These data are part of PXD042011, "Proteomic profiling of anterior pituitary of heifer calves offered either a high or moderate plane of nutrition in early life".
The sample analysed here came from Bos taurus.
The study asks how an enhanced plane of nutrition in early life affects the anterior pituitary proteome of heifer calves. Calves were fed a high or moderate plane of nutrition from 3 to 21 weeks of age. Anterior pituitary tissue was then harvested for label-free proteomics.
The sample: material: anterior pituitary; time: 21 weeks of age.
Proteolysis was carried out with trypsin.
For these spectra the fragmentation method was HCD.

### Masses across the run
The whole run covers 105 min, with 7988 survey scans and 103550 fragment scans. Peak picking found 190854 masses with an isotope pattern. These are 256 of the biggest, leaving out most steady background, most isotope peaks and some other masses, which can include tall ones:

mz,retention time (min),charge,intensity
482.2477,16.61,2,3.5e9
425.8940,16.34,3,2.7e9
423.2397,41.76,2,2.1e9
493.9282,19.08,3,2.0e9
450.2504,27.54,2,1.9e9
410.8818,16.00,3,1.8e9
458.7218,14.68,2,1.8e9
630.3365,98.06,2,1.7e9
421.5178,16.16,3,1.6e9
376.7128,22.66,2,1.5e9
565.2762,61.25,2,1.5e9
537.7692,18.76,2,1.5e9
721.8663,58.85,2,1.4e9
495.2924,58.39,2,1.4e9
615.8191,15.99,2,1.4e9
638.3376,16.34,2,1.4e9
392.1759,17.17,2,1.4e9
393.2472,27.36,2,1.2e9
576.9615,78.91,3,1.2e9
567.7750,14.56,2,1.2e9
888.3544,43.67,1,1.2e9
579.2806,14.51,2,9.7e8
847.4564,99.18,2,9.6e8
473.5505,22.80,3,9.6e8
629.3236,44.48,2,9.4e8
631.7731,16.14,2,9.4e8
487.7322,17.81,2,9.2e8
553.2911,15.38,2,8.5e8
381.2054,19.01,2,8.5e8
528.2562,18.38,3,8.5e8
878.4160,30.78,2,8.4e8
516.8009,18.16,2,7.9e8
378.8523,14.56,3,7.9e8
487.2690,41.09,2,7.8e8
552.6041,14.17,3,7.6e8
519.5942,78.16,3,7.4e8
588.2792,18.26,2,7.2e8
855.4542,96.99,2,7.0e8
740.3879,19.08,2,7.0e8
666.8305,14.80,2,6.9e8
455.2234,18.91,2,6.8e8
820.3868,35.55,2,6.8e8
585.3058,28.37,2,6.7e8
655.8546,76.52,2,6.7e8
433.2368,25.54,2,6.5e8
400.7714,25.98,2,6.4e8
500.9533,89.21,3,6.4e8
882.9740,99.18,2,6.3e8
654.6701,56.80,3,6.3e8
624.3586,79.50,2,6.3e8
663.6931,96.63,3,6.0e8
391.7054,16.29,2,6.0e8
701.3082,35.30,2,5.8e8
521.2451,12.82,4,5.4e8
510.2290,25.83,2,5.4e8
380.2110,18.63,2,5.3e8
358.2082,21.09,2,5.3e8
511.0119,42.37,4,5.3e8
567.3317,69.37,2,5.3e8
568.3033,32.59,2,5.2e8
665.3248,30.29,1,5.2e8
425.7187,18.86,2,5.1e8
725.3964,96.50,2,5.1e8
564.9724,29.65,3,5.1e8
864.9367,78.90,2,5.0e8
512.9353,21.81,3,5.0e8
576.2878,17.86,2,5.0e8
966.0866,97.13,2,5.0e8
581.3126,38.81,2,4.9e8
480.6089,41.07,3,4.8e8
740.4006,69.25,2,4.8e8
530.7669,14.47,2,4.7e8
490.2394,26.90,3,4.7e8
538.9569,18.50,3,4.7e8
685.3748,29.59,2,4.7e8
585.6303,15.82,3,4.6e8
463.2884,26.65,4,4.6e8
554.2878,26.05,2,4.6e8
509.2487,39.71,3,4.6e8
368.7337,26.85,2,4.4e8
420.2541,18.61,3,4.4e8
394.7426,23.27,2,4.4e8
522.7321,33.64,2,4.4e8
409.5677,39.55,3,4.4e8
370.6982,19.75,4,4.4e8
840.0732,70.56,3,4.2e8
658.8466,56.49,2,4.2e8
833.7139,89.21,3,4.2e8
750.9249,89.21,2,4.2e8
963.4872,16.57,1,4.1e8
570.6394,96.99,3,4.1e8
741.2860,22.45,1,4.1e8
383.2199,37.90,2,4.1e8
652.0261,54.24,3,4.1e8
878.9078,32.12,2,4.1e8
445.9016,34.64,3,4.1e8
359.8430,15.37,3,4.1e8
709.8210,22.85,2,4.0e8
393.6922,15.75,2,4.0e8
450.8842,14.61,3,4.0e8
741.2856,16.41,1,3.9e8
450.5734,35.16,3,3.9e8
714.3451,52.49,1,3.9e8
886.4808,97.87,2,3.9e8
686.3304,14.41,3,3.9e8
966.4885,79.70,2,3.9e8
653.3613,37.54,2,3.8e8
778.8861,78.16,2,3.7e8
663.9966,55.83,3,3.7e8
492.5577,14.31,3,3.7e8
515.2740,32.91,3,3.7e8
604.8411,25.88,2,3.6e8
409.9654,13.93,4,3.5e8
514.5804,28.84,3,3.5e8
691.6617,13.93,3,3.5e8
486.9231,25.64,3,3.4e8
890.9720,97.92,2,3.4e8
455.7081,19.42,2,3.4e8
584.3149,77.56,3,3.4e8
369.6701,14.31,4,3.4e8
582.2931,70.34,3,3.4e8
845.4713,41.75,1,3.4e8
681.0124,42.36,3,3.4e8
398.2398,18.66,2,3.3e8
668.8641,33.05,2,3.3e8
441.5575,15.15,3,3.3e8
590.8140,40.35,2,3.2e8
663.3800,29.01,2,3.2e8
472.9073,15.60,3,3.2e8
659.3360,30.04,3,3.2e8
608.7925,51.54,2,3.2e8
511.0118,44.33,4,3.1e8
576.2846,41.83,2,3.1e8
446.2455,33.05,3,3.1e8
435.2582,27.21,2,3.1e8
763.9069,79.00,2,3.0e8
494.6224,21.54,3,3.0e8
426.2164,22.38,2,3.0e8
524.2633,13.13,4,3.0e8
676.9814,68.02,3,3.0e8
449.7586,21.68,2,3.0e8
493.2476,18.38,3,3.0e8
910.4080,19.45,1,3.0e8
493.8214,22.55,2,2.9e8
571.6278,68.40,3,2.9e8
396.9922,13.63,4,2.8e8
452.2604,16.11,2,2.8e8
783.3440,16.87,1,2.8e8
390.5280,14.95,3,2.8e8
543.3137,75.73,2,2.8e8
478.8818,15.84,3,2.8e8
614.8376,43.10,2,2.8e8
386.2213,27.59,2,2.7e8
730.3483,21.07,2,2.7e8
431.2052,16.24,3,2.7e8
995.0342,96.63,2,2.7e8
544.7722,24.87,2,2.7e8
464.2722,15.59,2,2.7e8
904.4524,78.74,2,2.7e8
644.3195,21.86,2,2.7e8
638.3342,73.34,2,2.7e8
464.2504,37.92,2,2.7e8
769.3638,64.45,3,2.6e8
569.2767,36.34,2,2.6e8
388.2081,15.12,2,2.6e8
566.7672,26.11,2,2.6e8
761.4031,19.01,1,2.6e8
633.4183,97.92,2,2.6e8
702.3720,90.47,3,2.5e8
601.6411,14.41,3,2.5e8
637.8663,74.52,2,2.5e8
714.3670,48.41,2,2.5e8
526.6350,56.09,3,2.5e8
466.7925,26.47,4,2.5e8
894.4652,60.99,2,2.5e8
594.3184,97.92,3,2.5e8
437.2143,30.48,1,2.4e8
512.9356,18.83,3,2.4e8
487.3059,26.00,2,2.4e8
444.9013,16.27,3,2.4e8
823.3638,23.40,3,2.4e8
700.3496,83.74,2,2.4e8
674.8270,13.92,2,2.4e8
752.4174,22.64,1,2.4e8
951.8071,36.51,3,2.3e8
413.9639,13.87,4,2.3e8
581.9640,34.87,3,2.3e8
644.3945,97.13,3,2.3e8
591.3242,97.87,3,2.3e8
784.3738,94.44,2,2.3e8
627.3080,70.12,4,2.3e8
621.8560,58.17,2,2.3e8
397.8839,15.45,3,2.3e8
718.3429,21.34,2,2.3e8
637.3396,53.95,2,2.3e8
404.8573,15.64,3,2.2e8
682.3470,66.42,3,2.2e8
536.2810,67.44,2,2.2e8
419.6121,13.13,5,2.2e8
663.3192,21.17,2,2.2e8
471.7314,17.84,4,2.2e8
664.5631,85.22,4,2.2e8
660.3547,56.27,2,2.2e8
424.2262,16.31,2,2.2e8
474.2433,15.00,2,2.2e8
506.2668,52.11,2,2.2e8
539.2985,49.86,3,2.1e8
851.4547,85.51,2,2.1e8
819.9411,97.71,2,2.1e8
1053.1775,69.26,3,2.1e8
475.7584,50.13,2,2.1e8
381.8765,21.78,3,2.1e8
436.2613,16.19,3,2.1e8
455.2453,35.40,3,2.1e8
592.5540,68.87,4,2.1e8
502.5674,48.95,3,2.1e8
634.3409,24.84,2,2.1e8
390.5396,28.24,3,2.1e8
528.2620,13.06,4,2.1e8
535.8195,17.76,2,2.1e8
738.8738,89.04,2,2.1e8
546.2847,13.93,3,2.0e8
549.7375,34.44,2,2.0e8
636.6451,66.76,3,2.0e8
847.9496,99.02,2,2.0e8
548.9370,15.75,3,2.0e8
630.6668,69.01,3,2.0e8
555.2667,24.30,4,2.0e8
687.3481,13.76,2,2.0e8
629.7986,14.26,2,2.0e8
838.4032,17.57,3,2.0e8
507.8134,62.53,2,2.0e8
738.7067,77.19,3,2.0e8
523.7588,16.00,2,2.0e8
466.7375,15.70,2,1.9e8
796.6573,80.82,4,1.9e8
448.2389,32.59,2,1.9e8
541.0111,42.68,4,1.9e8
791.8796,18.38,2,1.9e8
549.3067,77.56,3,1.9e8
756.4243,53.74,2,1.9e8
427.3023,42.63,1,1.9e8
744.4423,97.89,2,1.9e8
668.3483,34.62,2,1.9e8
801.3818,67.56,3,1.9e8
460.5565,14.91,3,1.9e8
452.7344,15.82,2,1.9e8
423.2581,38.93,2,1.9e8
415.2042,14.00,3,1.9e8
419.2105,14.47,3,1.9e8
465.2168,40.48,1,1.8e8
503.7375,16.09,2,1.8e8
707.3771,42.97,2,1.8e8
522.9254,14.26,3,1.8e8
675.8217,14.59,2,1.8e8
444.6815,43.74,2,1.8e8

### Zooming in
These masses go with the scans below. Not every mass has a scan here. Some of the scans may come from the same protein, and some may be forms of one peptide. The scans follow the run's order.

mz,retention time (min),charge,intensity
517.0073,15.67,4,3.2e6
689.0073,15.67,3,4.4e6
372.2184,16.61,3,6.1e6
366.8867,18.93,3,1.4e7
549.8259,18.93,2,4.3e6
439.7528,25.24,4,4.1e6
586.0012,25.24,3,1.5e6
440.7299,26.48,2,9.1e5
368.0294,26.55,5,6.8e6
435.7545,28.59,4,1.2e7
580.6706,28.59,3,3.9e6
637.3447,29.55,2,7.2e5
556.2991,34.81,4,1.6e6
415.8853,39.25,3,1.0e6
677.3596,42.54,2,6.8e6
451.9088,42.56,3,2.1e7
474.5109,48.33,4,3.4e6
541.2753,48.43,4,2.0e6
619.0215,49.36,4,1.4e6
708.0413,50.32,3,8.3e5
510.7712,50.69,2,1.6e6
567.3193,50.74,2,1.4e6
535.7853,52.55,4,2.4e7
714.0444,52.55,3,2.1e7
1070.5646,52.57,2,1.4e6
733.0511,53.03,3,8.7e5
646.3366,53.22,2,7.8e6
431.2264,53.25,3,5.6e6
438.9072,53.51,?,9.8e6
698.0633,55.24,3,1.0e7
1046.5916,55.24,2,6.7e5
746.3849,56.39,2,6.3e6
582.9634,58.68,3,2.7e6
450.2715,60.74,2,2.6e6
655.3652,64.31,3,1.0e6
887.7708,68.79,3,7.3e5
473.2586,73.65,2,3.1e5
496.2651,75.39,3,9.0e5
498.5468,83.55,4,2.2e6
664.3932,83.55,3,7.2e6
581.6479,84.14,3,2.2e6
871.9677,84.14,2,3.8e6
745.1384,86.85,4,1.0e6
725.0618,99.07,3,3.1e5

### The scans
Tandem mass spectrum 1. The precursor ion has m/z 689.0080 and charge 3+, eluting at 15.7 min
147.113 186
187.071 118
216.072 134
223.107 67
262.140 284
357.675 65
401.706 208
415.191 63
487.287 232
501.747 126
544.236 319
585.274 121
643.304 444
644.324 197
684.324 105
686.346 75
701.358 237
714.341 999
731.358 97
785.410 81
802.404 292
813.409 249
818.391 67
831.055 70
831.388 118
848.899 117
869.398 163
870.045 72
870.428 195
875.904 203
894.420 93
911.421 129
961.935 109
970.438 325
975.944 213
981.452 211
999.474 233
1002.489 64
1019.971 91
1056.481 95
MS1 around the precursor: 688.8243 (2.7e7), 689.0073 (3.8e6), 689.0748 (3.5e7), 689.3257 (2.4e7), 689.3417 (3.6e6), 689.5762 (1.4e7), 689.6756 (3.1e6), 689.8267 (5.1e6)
Likeliest peptide: ETGKPKGDATVSYEDPATAK (prob. 90%)
From: RNA-binding protein EWS (EWSR1, A0A3S5ZPJ4)
What each peak is: y(1) 147.113; y(5) 487.287; y(7) 731.358; y(8) 894.420; y(9) 981.452; y(13)^2 684.324; b(8) 813.409; a(8) 785.410

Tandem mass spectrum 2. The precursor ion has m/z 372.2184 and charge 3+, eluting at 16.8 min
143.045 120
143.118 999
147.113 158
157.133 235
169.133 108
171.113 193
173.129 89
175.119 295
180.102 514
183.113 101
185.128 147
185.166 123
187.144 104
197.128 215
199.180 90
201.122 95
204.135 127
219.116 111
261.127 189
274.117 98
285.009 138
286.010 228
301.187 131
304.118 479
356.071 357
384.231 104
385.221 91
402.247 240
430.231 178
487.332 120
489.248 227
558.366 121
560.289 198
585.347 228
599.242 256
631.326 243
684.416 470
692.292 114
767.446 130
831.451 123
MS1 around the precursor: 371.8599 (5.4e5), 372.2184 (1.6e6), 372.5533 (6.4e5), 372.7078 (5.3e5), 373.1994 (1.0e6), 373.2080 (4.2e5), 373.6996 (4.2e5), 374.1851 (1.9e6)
Likeliest peptide: AVIM[+15.9949]VQRPGK (prob. 99%)
From: Laminin subunit beta-1 (LAMB1, F1MNT4)
What each peak is: y(1) 147.113; y(2) 204.135; y(3) 301.187; y(5) 585.347; y(6) 684.416; y(7) 831.451; b(2) 171.113; a(2) 143.118

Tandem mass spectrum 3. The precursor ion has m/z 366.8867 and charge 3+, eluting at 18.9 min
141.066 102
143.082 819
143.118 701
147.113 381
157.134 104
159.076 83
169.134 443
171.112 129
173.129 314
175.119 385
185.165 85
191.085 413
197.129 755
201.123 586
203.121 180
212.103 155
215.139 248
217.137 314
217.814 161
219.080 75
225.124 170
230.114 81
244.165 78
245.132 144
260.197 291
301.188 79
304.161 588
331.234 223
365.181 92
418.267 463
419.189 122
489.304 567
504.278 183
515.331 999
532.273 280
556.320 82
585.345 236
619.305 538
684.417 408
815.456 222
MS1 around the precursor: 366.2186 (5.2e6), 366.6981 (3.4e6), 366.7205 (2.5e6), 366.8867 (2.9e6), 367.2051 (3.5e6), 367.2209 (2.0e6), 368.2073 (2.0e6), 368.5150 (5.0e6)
Against scan 2, the neutral mass is about 16.00 Da lighter. Shared peaks include that scan's b(2), y(1), y(3), y(5) and y(6). Shifted by that mass: scan 2's y(7) to 815.456.
Likeliest peptide: AVIMVQRPGK (prob. 99%)
From: Laminin subunit beta-1 (LAMB1, F1MNT4)
What each peak is: y(1) 147.113; y(3) 301.188; y(5) 585.345; y(6) 684.417; y(7) 815.456; b(2) 171.112; a(2) 143.118

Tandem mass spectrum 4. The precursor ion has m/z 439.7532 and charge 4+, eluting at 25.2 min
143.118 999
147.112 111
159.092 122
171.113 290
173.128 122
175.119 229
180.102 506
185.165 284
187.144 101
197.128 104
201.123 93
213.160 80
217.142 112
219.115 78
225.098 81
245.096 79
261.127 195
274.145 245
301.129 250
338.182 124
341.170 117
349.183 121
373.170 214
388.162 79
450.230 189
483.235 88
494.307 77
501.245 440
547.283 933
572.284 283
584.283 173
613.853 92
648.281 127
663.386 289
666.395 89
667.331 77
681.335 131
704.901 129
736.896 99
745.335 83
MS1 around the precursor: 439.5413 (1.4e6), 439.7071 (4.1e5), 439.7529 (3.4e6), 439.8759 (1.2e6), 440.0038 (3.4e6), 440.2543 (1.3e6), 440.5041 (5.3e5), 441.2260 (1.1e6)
Likeliest peptide: AVIM[+15.9949]VQRPGKIPTSSR (prob. 99%)
From: Laminin subunit beta-1 (LAMB1, F1MNT4)
What each peak is: y(1) 175.119; y(3) 349.183; y(4) 450.230; y(5) 547.283; y(5)^2 274.145; y(11)^2 613.853; y(12)^2 663.386; y(13)^2 736.896; b(2) 171.113; y(13)-64^2 704.901; a(2) 143.118; internal-VI-28 185.165; internal-VI 213.160; internal-IM[+15.9949] 261.127; internal-PTSS 373.170
Apparently also in the isolation window: YHSLAPM[+15.9949]YYR [z=3] - b(2) 301.129; y(2) 338.182; b(3) 388.162; b(4) 501.245; b(5) 572.284; y(4) 648.281; y(5) 745.335

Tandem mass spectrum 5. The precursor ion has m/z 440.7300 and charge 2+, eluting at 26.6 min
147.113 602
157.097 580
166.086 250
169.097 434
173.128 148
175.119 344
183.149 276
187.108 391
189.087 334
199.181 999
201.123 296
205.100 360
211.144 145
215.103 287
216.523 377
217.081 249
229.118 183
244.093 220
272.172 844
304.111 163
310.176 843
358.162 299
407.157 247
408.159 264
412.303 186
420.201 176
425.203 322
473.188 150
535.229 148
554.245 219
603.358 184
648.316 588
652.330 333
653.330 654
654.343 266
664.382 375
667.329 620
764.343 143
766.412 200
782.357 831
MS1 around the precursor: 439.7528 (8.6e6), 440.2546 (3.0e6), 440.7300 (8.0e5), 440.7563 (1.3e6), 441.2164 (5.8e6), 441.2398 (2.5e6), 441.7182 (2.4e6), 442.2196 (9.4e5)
Likeliest peptide: unidentified

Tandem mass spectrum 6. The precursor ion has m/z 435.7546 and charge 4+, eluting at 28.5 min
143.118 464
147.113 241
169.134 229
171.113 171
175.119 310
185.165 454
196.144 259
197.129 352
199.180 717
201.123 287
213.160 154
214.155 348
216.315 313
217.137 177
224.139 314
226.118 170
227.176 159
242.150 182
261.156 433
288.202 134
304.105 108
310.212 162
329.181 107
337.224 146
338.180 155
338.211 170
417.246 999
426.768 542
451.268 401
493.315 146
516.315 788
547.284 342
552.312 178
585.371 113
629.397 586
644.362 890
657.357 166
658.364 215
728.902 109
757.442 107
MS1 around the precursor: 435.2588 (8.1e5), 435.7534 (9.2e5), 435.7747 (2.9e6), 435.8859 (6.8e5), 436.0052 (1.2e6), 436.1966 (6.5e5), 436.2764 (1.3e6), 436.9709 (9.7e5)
Relative to scan 4, this peptide measures about 15.99 Da lighter. The peaks in common include that scan's b(2), y(1) and y(5). Moved by the same mass, divided by the ion's charge: that scan's y(13)^2 to 728.902.
Likeliest peptide: AVIMVQRPGKIPTSSR (prob. 90%)
From: Laminin subunit beta-1 (LAMB1, F1MNT4)
What each peak is: y(1) 175.119; y(5) 547.284; y(13)^2 728.902; b(2) 171.113; a(2) 143.118

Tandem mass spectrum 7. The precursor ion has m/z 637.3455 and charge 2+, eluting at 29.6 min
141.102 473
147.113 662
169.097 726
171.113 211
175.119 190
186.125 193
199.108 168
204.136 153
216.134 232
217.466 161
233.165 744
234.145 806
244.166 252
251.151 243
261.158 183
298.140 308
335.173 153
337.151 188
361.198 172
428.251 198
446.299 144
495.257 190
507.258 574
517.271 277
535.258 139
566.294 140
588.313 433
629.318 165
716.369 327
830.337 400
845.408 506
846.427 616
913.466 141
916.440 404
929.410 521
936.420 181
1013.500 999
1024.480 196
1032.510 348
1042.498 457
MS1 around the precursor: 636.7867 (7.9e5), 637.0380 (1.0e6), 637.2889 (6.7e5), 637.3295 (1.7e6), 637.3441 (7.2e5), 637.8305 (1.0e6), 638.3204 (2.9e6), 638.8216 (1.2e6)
Likeliest peptide: KIADPTLAEMGK (prob. 99%)
From: Pyridoxal-dependent decarboxylase domain-containing protein 1 (PDXDC1, A7MBC2)
What each peak is: y(1) 147.113; y(2) 204.136; y(3) 335.173; y(5) 535.258; y(8) 846.427; y(10) 1032.510; b(4) 428.251; y(2)-18 186.125

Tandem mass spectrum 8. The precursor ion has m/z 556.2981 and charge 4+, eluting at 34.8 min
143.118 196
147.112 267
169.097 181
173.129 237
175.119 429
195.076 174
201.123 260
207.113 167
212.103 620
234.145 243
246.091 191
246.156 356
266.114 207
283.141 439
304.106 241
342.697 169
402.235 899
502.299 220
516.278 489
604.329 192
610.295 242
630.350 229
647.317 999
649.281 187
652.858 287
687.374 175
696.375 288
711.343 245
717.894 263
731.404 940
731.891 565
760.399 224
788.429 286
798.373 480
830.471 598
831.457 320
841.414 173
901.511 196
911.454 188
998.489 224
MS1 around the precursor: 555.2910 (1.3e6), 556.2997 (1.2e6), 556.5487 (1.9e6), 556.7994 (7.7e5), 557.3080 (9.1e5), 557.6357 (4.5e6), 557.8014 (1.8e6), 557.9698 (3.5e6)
Likeliest peptide: PSNPIRRPISADSAIMNPASK (prob. 85%)
From: Clathrin heavy chain 1 (CLTC, P49951)
What each peak is: y(1) 147.112; y(2) 234.145; y(4) 402.235; y(5) 516.278; y(6) 647.317; y(7) 760.399; b(12)^2 652.858; b(13)^2 696.375; b(14)^2 731.891; b(15)^2 788.429; b(13)-18^2 687.374; internal-NPA 283.141

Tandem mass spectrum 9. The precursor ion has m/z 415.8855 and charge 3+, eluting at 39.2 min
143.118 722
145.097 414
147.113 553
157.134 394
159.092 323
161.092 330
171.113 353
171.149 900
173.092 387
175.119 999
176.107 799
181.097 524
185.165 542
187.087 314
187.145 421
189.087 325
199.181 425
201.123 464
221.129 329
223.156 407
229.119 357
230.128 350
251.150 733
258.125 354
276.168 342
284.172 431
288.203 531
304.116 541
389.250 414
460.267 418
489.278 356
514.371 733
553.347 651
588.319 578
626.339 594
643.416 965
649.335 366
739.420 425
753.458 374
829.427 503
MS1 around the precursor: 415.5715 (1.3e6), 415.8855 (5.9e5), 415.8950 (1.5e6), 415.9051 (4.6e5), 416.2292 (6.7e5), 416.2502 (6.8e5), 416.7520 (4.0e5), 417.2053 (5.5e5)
Likeliest peptide: IAVEFC[+57.0215]HITR (prob. 90%)
From: Vacuolar protein sorting-associated protein 53 homolog (VPS53, E1BJW7)
What each peak is: y(1) 175.119; y(2) 276.168; y(3) 389.250; a(2) 157.134

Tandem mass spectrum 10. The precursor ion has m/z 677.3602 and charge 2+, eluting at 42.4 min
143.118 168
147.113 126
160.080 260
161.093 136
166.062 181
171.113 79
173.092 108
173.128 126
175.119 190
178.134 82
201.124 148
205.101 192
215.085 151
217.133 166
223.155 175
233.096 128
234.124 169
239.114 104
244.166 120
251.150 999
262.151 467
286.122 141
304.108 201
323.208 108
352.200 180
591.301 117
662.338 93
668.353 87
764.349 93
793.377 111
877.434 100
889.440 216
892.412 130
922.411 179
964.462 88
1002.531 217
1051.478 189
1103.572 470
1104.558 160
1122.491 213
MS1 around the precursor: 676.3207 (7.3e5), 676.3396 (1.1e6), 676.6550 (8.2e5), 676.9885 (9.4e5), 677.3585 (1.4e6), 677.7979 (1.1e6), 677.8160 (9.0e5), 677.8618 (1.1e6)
Likeliest peptide: LHTLGDNLLDSR (prob. 90%)
From: Laminin subunit beta-1 (LAMB1, F1MNT4)
What each peak is: y(1) 175.119; y(2) 262.151; y(8) 889.440; y(9) 1002.531; y(10) 1103.572; b(2) 251.150; b(3) 352.200; a(2) 223.155; precursor-18^2 668.353; internal-LG-28 143.118; internal-LG 171.113; internal-HT 239.114

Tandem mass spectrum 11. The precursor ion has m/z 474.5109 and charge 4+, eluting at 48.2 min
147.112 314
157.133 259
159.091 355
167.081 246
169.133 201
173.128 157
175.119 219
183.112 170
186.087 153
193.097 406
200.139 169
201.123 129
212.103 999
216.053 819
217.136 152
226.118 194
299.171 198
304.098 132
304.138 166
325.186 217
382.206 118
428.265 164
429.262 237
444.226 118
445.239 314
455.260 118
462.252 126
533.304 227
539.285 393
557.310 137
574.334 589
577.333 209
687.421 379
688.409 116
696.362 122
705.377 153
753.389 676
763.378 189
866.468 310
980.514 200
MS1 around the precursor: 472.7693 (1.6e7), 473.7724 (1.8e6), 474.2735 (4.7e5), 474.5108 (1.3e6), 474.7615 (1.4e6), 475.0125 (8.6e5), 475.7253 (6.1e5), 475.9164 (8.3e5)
Likeliest peptide: FKGQILMPNIGYGSNKK (prob. 99%)
From: Large ribosomal subunit protein eL32 (RPL32, Q3SZQ6)
What each peak is: y(1) 147.112; y(5) 533.304; y(6) 696.362; y(7) 753.389; y(8) 866.468; y(9) 980.514; y(10)^2 539.285; b(5) 574.334; b(6) 687.421; b(4)-17 444.226; b(5)-17 557.310; internal-GQI 299.171; internal-PNI 325.186; internal-PNIG 382.206

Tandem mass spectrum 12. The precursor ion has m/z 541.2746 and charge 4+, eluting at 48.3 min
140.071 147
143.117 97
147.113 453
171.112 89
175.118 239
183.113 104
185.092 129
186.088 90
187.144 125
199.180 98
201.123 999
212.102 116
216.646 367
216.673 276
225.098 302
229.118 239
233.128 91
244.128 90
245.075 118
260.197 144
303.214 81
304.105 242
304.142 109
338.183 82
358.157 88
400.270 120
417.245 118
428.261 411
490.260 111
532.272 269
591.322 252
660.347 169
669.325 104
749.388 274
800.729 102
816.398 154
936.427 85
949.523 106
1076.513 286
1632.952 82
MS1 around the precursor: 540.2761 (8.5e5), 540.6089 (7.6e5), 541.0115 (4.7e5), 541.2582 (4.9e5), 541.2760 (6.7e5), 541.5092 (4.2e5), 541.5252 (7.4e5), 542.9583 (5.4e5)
Likeliest peptide: RISAYSALSHPYFHDLER (prob. 99%)
From: Cyclin-dependent kinase 4 (CDK6, E1BC36)
What each peak is: y(1) 175.118; y(3) 417.245; y(4) 532.272; y(5) 669.325; y(6) 816.398; y(8) 1076.513; b(4) 428.261; b(5) 591.322; b(7) 749.388; b(6)-18 660.347; internal-LSH 338.183; internal-DLE 358.157

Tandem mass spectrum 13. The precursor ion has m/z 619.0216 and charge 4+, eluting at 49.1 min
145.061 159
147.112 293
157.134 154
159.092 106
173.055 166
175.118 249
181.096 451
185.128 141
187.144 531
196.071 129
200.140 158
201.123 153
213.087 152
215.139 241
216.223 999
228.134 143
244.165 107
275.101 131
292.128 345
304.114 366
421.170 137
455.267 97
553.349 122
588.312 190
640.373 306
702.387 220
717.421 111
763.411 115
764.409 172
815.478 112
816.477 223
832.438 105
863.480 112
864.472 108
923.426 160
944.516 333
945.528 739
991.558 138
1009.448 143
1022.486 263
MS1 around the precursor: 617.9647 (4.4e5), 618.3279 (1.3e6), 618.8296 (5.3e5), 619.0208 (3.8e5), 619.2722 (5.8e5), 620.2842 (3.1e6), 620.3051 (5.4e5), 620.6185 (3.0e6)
Likeliest peptide: DGSGDSHPDFPEDADVDLKDVDK (prob. 60%)
From: Peptidyl-prolyl cis-trans isomerase D (PPID, P26882), if the peptide is right
What each peak is: y(1) 147.112; y(6) 717.421; y(7) 832.438; b(2) 173.055; a(2) 145.061

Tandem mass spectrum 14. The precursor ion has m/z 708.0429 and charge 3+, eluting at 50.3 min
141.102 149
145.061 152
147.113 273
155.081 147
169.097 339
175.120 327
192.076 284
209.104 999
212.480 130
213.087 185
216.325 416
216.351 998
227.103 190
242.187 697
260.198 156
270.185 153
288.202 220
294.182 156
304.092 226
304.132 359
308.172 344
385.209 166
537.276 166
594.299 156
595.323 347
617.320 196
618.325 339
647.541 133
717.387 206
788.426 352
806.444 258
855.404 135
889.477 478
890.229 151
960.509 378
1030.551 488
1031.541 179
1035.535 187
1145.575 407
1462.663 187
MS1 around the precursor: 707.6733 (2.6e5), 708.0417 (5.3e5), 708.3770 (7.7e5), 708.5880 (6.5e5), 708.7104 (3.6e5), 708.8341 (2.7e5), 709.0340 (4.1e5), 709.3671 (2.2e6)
Likeliest peptide: unidentified

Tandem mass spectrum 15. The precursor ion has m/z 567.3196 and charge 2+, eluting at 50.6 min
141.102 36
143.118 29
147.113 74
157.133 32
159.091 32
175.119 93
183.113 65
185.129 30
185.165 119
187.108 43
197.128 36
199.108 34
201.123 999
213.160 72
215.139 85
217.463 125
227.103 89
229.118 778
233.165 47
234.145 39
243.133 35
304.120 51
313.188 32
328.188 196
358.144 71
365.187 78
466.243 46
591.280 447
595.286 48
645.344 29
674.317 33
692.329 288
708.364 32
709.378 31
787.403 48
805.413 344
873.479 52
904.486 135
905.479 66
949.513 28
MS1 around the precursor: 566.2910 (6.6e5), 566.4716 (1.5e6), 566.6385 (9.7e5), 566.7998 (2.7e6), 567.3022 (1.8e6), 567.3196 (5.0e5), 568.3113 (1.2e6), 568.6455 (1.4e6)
Likeliest peptide: LAQLLEGYAR (prob. 90%)
From: Ubiquitin carboxyl-terminal hydrolase 19 (USP19, F1MUD4)
What each peak is: y(1) 175.119; y(4) 466.243; y(5) 595.286; y(6) 708.364; y(8) 949.513; b(2) 185.129; b(3) 313.188; a(2) 157.133
Apparently also in the isolation window: DLVLTPEMSK [z=2] - y(1) 147.113; b(2) 229.118; y(2) 234.145; b(3) 328.188; y(3) 365.187; y(5) 591.280; y(6) 692.329; y(7) 805.413; y(8) 904.486

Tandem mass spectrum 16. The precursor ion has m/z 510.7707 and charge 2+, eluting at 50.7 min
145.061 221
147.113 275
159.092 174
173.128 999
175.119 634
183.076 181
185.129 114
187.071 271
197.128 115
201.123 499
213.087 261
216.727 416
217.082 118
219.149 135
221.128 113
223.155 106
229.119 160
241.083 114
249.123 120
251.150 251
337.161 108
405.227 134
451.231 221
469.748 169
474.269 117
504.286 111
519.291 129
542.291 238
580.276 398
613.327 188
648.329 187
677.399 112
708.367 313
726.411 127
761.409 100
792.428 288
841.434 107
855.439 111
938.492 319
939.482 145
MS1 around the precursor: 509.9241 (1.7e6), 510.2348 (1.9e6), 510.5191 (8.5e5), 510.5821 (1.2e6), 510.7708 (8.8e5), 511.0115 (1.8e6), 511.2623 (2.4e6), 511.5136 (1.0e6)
Likeliest peptide: VEDFILER (prob. 90%)
From: Laminin subunit beta-1 (LAMB1, F1MNT4)
What each peak is: y(1) 175.119; y(5) 677.399; y(6) 792.428; b(2) 229.119; a(2) 201.123
Apparently also in the isolation window: AQHLHQLAADTFKEFER [z=4] - b(3) 337.161; y(3) 451.231; y(4) 580.276; y(5) 708.367; y(6) 855.439

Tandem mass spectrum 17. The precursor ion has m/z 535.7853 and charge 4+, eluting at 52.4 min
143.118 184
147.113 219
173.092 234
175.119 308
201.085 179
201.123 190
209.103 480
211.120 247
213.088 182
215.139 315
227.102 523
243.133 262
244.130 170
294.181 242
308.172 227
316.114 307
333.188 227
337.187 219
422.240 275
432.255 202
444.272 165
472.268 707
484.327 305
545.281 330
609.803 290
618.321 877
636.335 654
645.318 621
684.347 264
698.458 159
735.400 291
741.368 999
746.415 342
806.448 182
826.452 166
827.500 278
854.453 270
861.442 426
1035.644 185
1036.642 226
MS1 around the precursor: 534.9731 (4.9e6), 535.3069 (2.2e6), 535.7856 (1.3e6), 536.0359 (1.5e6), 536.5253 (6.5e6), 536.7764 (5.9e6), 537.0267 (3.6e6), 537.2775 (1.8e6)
Likeliest peptide: AHVGKPAPEFQATAVVDGAFK (prob. 90%)
From: Peroxiredoxin-2 (PRDX2, Q9BGI3)
What each peak is: y(1) 147.113; y(2) 294.181; y(4) 422.240; y(6) 636.335; y(7) 735.400; y(8) 806.448; b(2) 209.103; b(3) 308.172; y(6)-18 618.321; y(11)-17^2 545.281; internal-ATA 244.130
Apparently also in the isolation window: ARPFPDGLAEDIDKGEVSAR [z=4] - y(1) 175.119; y(3) 333.188; y(4) 432.255; b(4) 472.268; b(6) 684.347; b(7) 741.368; y(7) 746.415; b(8) 854.453; y(8) 861.442

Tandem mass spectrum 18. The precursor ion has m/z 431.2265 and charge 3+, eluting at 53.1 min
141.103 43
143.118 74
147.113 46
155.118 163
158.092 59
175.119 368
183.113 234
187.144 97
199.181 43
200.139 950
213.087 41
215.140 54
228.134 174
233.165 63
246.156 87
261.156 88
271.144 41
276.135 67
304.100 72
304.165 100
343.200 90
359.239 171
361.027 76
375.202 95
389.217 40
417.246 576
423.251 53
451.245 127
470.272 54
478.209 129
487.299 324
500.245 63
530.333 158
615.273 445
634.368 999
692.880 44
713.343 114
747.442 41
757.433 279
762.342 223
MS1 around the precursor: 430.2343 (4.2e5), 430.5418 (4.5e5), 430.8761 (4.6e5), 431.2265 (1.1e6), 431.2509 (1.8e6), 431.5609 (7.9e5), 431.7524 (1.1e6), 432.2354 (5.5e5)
Likeliest peptide: DRVEDFILER (prob. 99%)
From: Laminin subunit beta-1 (LAMB1, F1MNT4)
What each peak is: y(1) 175.119; y(2) 304.165; y(3) 417.246; y(4) 530.333; b(4) 500.245; b(5) 615.273; b(6) 762.342; y(1)-17 158.092
Apparently also in the isolation window: NLFQLAR [z=2] - b(2) 228.134; y(2) 246.156; y(3) 359.239; b(3) 375.202; y(4) 487.299; y(5) 634.368

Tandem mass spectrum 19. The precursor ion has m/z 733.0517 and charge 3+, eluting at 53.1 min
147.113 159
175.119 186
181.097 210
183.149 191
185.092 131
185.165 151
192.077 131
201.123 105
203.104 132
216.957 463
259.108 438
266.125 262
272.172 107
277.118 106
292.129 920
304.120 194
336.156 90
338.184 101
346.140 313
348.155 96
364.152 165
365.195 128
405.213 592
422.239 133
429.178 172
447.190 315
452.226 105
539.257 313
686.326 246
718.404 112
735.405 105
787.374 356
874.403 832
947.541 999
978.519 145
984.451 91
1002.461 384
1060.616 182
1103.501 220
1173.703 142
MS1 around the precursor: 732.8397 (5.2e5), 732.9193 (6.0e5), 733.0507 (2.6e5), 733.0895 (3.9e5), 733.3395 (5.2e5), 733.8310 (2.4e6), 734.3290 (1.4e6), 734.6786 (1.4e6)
Likeliest peptide: [+57.0215]-AHVGKPAPEFQATAVVDGAFK (prob. 30%); alternatively AH[+57.0215]VGKPAPEFQATAVVDGAFK (prob. 10%)
From: Peroxiredoxin-2 (PRDX2, Q9BGI3), if the peptide is right
What each peak is under the best match: y(1) 147.113; y(4) 422.239; y(7) 735.405; y(10) 978.519; b(2) 266.125; b(3) 365.195; b(7) 718.404; y(4)-17 405.213

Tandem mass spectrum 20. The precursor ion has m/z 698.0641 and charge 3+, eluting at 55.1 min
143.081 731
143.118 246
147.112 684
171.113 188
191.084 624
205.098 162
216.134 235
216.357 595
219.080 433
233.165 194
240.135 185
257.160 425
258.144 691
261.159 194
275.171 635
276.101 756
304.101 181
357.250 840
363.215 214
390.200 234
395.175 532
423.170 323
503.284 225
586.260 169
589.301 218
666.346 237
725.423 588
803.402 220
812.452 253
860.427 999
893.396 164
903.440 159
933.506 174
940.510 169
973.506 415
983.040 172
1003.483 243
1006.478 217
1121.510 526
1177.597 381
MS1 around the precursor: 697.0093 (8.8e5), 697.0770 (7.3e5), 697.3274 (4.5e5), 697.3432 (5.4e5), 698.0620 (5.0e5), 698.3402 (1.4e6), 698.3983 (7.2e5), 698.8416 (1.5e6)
Likeliest peptide: KVNEIRDILAQSPAAEPLK (prob. 90%)
From: Laminin subunit beta-1 (LAMB1, F1MNT4)
What each peak is: y(1) 147.112; y(3) 357.250; y(7) 725.423; y(7)^2 363.215; y(8) 812.452; y(9) 940.510
Apparently also in the isolation window: SMGFIGHYLDQK [z=2] - b(2) 219.080; y(2) 275.171; b(3) 276.101; y(3) 390.200; b(4) 423.170; y(4) 503.284; y(5) 666.346; y(6) 803.402; y(7) 860.427; b(8) 893.396; y(8) 973.506; b(9) 1006.478; b(10) 1121.510; y(10) 1177.597

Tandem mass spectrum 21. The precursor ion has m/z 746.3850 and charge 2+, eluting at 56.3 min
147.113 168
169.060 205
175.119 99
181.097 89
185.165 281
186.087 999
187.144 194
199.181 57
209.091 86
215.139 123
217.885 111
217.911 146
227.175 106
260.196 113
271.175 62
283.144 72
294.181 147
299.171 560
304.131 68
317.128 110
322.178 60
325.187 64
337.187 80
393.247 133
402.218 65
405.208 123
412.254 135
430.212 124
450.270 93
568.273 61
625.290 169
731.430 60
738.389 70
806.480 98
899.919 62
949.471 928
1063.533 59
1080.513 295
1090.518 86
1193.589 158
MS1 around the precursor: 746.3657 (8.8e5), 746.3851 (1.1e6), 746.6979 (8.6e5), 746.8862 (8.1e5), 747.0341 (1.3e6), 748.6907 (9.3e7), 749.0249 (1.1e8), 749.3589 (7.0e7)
Likeliest peptide: GQILMPNIGYGSNK (prob. 99%)
From: Large ribosomal subunit protein eL32 (RPL32, Q3SZQ6)
What each peak is: y(1) 147.113; y(4) 405.208; y(5) 568.273; y(6) 625.290; y(9) 949.471; y(10) 1080.513; y(11) 1193.589; b(2) 186.087; b(3) 299.171; b(4) 412.254; b(2)-17 169.060; a(3) 271.175; internal-IL-28 199.181; internal-IL 227.175; internal-PNI 325.187

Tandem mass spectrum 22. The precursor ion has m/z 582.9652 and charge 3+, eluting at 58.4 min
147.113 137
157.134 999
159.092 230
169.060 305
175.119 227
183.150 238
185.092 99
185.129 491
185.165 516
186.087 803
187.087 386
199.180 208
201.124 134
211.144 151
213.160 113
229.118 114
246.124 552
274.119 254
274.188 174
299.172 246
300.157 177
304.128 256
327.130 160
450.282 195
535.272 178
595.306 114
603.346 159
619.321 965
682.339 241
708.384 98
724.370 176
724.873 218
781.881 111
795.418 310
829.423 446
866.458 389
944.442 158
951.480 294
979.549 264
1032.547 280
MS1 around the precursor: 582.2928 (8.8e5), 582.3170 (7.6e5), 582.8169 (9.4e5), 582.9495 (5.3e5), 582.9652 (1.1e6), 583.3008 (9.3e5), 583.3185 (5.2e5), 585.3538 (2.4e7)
Likeliest peptide: ALDPAFRIEDPYSPR (prob. 90%)
From: Laminin subunit beta-1 (LAMB1, F1MNT4)
What each peak is: y(1) 175.119; y(5) 619.321; y(12)^2 724.370; y(13)^2 781.881; b(2) 185.129; b(3) 300.157; y(14)-18^2 829.423; a(2) 157.134; y(12)^2+i 724.873

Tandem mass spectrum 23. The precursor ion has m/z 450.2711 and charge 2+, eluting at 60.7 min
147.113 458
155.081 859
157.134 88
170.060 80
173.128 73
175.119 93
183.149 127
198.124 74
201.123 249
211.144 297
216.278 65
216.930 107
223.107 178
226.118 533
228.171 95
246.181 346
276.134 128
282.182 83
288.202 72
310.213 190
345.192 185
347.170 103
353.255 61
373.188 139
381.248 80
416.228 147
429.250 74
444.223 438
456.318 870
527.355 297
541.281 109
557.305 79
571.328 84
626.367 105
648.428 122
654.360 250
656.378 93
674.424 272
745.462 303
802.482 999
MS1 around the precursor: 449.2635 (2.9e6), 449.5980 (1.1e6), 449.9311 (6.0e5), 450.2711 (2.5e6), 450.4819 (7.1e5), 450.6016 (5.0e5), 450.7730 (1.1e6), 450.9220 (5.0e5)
Likeliest peptide: PGAFAPLVK (prob. 99%)
From: Decorin (DCN, P21793)
What each peak is: y(1) 147.113; y(2) 246.181; y(4) 456.318; y(5) 527.355; y(6) 674.424; y(7) 745.462; y(8) 802.482; b(2) 155.081; b(3) 226.118; b(4) 373.188; b(5) 444.223; b(6) 541.281; b(7) 654.360; y(2)-18 228.171; a(3) 198.124; a(4) 345.192; a(5) 416.228; a(7) 626.367; internal-PL-28 183.149; internal-PL 211.144; internal-GAF 276.134; internal-APL 282.182; internal-PLV 310.213; internal-GAFA 347.170; internal-APLV 381.248; internal-FAPL 429.250

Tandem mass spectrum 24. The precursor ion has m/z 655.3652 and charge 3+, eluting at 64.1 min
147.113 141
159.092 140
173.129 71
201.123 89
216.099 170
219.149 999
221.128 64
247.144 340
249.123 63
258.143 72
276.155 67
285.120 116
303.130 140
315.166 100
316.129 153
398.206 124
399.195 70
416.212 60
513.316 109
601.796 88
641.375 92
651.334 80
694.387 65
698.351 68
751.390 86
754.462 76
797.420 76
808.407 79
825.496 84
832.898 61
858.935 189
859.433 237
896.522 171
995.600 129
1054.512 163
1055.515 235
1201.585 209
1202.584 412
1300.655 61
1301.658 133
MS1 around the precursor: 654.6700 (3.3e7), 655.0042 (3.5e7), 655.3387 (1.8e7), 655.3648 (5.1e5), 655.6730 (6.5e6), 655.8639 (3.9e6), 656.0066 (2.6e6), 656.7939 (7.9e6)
Likeliest peptide: VNEIRDILAQSPAAEPLK (prob. 55%)
From: Laminin subunit beta-1 (LAMB1, F1MNT4), if the peptide is right
What each peak is: y(1) 147.113; a(3) 315.166
Apparently also in the isolation window: VFTNSLVFGTSDRVYEK [z=3] - b(2) 247.144; y(2) 276.155; y(5) 694.387; y(9) 1054.512; y(10) 1201.585; y(11) 1300.655

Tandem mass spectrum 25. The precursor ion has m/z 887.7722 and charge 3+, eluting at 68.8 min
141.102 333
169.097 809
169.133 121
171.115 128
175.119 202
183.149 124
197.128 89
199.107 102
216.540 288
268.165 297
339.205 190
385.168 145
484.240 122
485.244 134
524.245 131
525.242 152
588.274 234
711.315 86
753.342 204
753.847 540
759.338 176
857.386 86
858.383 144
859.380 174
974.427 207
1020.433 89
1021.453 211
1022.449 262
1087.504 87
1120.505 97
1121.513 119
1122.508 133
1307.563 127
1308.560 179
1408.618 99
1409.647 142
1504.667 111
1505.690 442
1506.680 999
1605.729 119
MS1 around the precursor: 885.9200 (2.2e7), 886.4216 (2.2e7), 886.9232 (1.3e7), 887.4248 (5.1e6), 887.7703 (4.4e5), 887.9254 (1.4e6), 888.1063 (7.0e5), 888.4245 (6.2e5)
Likeliest peptide: STPIQWLPGHDLQTLSQGNPDNSR (prob. 60%)
From: Testis-specific Y-encoded-like protein 5 (TSPYL5, E1BAA3), if the peptide is right
What each peak is: y(1) 175.119; y(5) 588.274; y(7) 759.338; y(9) 974.427; y(10) 1087.504

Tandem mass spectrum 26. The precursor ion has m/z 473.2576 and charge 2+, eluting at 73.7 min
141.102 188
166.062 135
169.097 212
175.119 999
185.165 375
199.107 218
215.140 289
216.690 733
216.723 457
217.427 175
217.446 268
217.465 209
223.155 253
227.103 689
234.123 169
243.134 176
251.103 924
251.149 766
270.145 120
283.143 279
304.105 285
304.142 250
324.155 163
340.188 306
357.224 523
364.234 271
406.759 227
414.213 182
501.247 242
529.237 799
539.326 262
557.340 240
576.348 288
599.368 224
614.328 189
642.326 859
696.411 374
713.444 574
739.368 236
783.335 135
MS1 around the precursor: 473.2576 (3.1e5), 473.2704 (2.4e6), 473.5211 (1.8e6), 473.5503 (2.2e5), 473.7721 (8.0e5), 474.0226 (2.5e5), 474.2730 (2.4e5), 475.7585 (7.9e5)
Likeliest peptide: unassigned

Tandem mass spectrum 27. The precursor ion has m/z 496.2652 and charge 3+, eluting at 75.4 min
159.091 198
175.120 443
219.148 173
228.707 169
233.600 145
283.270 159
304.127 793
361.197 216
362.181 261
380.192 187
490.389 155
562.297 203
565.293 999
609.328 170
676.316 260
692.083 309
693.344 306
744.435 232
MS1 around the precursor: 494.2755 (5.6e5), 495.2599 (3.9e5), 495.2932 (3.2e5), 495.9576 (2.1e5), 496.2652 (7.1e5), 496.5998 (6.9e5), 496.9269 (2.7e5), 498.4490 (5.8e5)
Likeliest peptide: ELHLSLTQGFWR (prob. 90%)
From: Phosphatidylinositol glycan anchor biosynthesis class T (PIGT, F1N4W0)
What each peak is: y(1) 175.120; y(2) 361.197; y(4) 565.293; y(5) 693.344; b(3) 380.192; y(5)-17 676.316; b(3)-18 362.181; b(5)-18 562.297; immonium W 159.091

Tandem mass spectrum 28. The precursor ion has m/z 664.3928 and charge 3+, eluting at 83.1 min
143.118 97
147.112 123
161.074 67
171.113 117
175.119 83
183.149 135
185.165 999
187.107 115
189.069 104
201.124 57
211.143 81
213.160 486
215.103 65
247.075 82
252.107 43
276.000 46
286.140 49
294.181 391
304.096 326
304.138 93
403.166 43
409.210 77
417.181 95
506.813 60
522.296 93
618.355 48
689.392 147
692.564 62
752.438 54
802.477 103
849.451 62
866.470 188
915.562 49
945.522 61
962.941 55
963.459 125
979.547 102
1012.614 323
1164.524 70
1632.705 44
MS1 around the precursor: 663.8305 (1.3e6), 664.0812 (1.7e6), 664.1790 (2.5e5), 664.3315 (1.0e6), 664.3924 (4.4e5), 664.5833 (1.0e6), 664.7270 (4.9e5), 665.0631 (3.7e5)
Likeliest peptide: KEGGLGPLNIPLLADVTRK (prob. 90%)
From: Peroxiredoxin-2 (PRDX2, Q9BGI3)
What each peak is: y(1) 147.112; y(5) 618.355; y(6) 689.392; y(7) 802.477; y(8) 915.562; y(9) 1012.614; y(9)^2 506.813; b(9) 866.470; b(10) 979.547; b(9)-17 849.451; internal-ADV 286.140

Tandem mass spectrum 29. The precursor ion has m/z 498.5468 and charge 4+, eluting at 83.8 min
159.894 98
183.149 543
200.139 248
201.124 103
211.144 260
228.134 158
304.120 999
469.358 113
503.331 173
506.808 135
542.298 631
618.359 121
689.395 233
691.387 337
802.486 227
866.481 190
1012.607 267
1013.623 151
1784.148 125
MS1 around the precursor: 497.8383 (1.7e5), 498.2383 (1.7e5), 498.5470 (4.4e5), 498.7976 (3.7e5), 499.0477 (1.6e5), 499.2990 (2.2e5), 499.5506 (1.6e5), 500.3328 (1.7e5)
Same neutral mass as scan 28, at another charge. Shared peaks include that scan's b(9), y(5), y(6), y(7), y(9) and y(9)^2.
Likeliest peptide: KEGGLGPLNIPLLADVTRK (prob. 90%)
From: Peroxiredoxin-2 (PRDX2, Q9BGI3)
What each peak is: y(4) 503.331; y(5) 618.359; y(6) 689.395; y(7) 802.486; y(9) 1012.607; y(9)^2 506.808; b(6) 542.298; b(9) 866.481; internal-GGL 228.134

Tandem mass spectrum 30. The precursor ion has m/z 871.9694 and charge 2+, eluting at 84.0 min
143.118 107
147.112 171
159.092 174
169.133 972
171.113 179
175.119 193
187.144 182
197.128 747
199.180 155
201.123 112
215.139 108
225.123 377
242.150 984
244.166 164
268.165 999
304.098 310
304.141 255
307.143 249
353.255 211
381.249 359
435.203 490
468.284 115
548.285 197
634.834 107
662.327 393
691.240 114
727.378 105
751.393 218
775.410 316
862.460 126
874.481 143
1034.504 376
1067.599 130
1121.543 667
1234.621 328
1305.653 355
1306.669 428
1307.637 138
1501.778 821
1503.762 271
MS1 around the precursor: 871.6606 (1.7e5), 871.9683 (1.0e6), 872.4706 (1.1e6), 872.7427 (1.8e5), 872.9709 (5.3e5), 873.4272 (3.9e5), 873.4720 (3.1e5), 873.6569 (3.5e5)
Likeliest peptide: LQPVALSC[+57.0215]VLNIGAC[+57.0215]K (prob. 99%)
From: Peptidyl-prolyl cis-trans isomerase D (PPID, P26882)
What each peak is: y(1) 147.112; y(2) 307.143; y(4) 435.203; y(5) 548.285; y(6) 662.327; y(7) 775.410; y(8) 874.481; y(9) 1034.504; y(10) 1121.543; y(11) 1234.621; y(12) 1305.653; y(14) 1501.778; y(14)^2 751.393; b(2) 242.150; b(2)-17 225.123; internal-VA-28 143.118; internal-PV-28 169.133; internal-VA 171.113; internal-PV 197.128; internal-LS 201.123; internal-PVA 268.165; internal-PVAL 381.249; internal-PVALS 468.284

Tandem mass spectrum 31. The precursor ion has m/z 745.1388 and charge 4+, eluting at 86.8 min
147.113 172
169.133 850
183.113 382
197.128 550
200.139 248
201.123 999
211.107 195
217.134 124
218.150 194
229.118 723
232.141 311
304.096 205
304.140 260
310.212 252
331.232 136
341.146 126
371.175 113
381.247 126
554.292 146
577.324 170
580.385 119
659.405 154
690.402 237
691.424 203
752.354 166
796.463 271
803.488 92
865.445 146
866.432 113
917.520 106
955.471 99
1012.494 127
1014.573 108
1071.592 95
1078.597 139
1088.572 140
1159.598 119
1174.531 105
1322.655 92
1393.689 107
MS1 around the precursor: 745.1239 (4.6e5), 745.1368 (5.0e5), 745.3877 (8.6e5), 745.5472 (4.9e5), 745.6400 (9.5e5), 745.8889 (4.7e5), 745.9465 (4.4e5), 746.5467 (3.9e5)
Likeliest peptide: EVFPVLAAKPC[+57.0215]IMQAYAEYHQSILAK (prob. 90%)
From: Programmed cell death 6-interacting protein (PDCD6IP, E1BKM4)
What each peak is: y(1) 147.113; y(2) 218.150; y(3) 331.232; y(6) 659.405; y(7) 796.463; y(9) 1088.572; y(10) 1159.598; y(11) 1322.655; y(12) 1393.689; b(2) 229.118; y(2)-18 200.139; b(2)-18 211.107; b(5)-18 554.292; a(2) 201.123; internal-PVL 310.212; internal-PC[+57.0215]I 371.175; internal-PVLA 381.247

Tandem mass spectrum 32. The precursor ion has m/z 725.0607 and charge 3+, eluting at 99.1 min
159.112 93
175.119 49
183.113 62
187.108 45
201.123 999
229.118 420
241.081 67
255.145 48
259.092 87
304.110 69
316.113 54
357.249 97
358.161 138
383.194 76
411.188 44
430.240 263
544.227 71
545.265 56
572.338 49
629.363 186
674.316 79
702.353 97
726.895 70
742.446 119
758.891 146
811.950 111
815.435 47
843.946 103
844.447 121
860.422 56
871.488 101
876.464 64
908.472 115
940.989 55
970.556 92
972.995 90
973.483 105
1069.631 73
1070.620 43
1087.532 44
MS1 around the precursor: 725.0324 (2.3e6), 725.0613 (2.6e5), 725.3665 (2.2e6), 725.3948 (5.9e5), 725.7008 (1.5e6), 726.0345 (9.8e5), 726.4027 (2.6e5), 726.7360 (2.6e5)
Likeliest peptide: SVFNGLNQMIVVELGTNPLK (prob. 90%)
From: Decorin (DCN, P21793)
What each peak is: y(3) 357.249; y(5) 572.338; y(6) 629.363; y(7) 742.446; y(8) 871.488; y(9) 970.556; y(10) 1069.631; b(2) 187.108; b(8) 860.422; b(10)-17 1087.532; a(2) 159.112
Apparently also in the isolation window: DLEEGILALM[+15.9949]RELEDGTPR [z=3] - y(1) 175.119; b(2) 229.118; b(3) 358.161; y(4) 430.240; b(5) 544.227; y(5) 545.265

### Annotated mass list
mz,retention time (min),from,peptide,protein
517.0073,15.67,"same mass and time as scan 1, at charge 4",ETGKPKGDATVSYEDPATAK,EWSR1
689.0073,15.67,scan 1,ETGKPKGDATVSYEDPATAK,EWSR1
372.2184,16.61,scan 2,AVIM[+15.9949]VQRPGK,LAMB1
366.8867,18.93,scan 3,AVIMVQRPGK,LAMB1
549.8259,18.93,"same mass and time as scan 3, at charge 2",AVIMVQRPGK,LAMB1
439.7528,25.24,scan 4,AVIM[+15.9949]VQRPGKIPTSSR,LAMB1
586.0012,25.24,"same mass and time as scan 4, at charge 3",AVIM[+15.9949]VQRPGKIPTSSR,LAMB1
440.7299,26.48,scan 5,unassigned,-
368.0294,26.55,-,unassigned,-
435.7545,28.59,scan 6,AVIMVQRPGKIPTSSR,LAMB1
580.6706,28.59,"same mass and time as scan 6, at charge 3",AVIMVQRPGKIPTSSR,LAMB1
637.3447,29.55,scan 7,KIADPTLAEMGK,PDXDC1
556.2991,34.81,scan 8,PSNPIRRPISADSAIMNPASK,CLTC
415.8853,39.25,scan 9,IAVEFC[+57.0215]HITR,VPS53
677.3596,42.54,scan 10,LHTLGDNLLDSR,LAMB1
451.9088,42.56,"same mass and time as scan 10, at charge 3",LHTLGDNLLDSR,LAMB1
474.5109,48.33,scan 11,FKGQILMPNIGYGSNKK,RPL32
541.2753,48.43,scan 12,RISAYSALSHPYFHDLER,CDK6
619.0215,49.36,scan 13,DGSGDSHPDFPEDADVDLKDVDK (uncertain),"PPID, if the peptide is right"
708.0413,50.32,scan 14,unassigned,-
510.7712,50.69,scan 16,VEDFILER,LAMB1
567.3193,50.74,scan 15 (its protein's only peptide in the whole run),LAQLLEGYAR,USP19 (rests on one peptide)
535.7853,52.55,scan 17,AHVGKPAPEFQATAVVDGAFK,PRDX2
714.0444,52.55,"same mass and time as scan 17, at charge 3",AHVGKPAPEFQATAVVDGAFK,PRDX2
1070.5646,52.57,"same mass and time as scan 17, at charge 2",AHVGKPAPEFQATAVVDGAFK,PRDX2
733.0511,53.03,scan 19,[+57.0215]-AHVGKPAPEFQATAVVDGAFK (only a guess),"PRDX2, if the peptide is right"
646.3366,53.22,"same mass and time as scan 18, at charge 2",DRVEDFILER,LAMB1
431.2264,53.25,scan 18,DRVEDFILER,LAMB1
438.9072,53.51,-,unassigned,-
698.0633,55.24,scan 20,KVNEIRDILAQSPAAEPLK,LAMB1
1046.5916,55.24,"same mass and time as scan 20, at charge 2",KVNEIRDILAQSPAAEPLK,LAMB1
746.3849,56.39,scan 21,GQILMPNIGYGSNK,RPL32
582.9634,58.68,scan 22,ALDPAFRIEDPYSPR,LAMB1
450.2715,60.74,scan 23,PGAFAPLVK,DCN
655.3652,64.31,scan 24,VNEIRDILAQSPAAEPLK (uncertain),"LAMB1, if the peptide is right"
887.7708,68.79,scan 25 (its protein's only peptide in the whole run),STPIQWLPGHDLQTLSQGNPDNSR (uncertain),"TSPYL5, if the peptide is right (rests on one peptide)"
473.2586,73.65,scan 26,unassigned,-
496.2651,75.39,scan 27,ELHLSLTQGFWR,PIGT
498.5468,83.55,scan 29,KEGGLGPLNIPLLADVTRK,PRDX2
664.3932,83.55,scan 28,KEGGLGPLNIPLLADVTRK,PRDX2
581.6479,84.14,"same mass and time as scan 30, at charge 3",LQPVALSC[+57.0215]VLNIGAC[+57.0215]K,PPID
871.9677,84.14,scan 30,LQPVALSC[+57.0215]VLNIGAC[+57.0215]K,PPID
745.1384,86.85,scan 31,EVFPVLAAKPC[+57.0215]IMQAYAEYHQSILAK,PDCD6IP
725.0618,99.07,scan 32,SVFNGLNQMIVVELGTNPLK,DCN

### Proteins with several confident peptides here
- Scans 2, 3, 4, 6, 10, 16, 18, 20 and 22: 7 peptides of Laminin subunit beta-1 (LAMB1, F1MNT4). These scans cover residues 209-223, 240-251, 627-642, 1226-1244 and 1354-1363 of its 1786 residues. Scan 24 may belong here too.
- Scans 11 and 21: 2 peptides of Large ribosomal subunit protein eL32 (RPL32, Q3SZQ6). These scans cover residues 49-65 of its 135 residues.
- Scans 17, 28 and 29: 2 peptides of Peroxiredoxin-2 (PRDX2, Q9BGI3). These scans cover residues 7-27 and 93-111 of its 199 residues. Scan 19 may belong here too.
- Scans 23 and 32: 2 peptides of Decorin (DCN, P21793). These scans cover residues 123-131 and 169-188 of its 360 residues.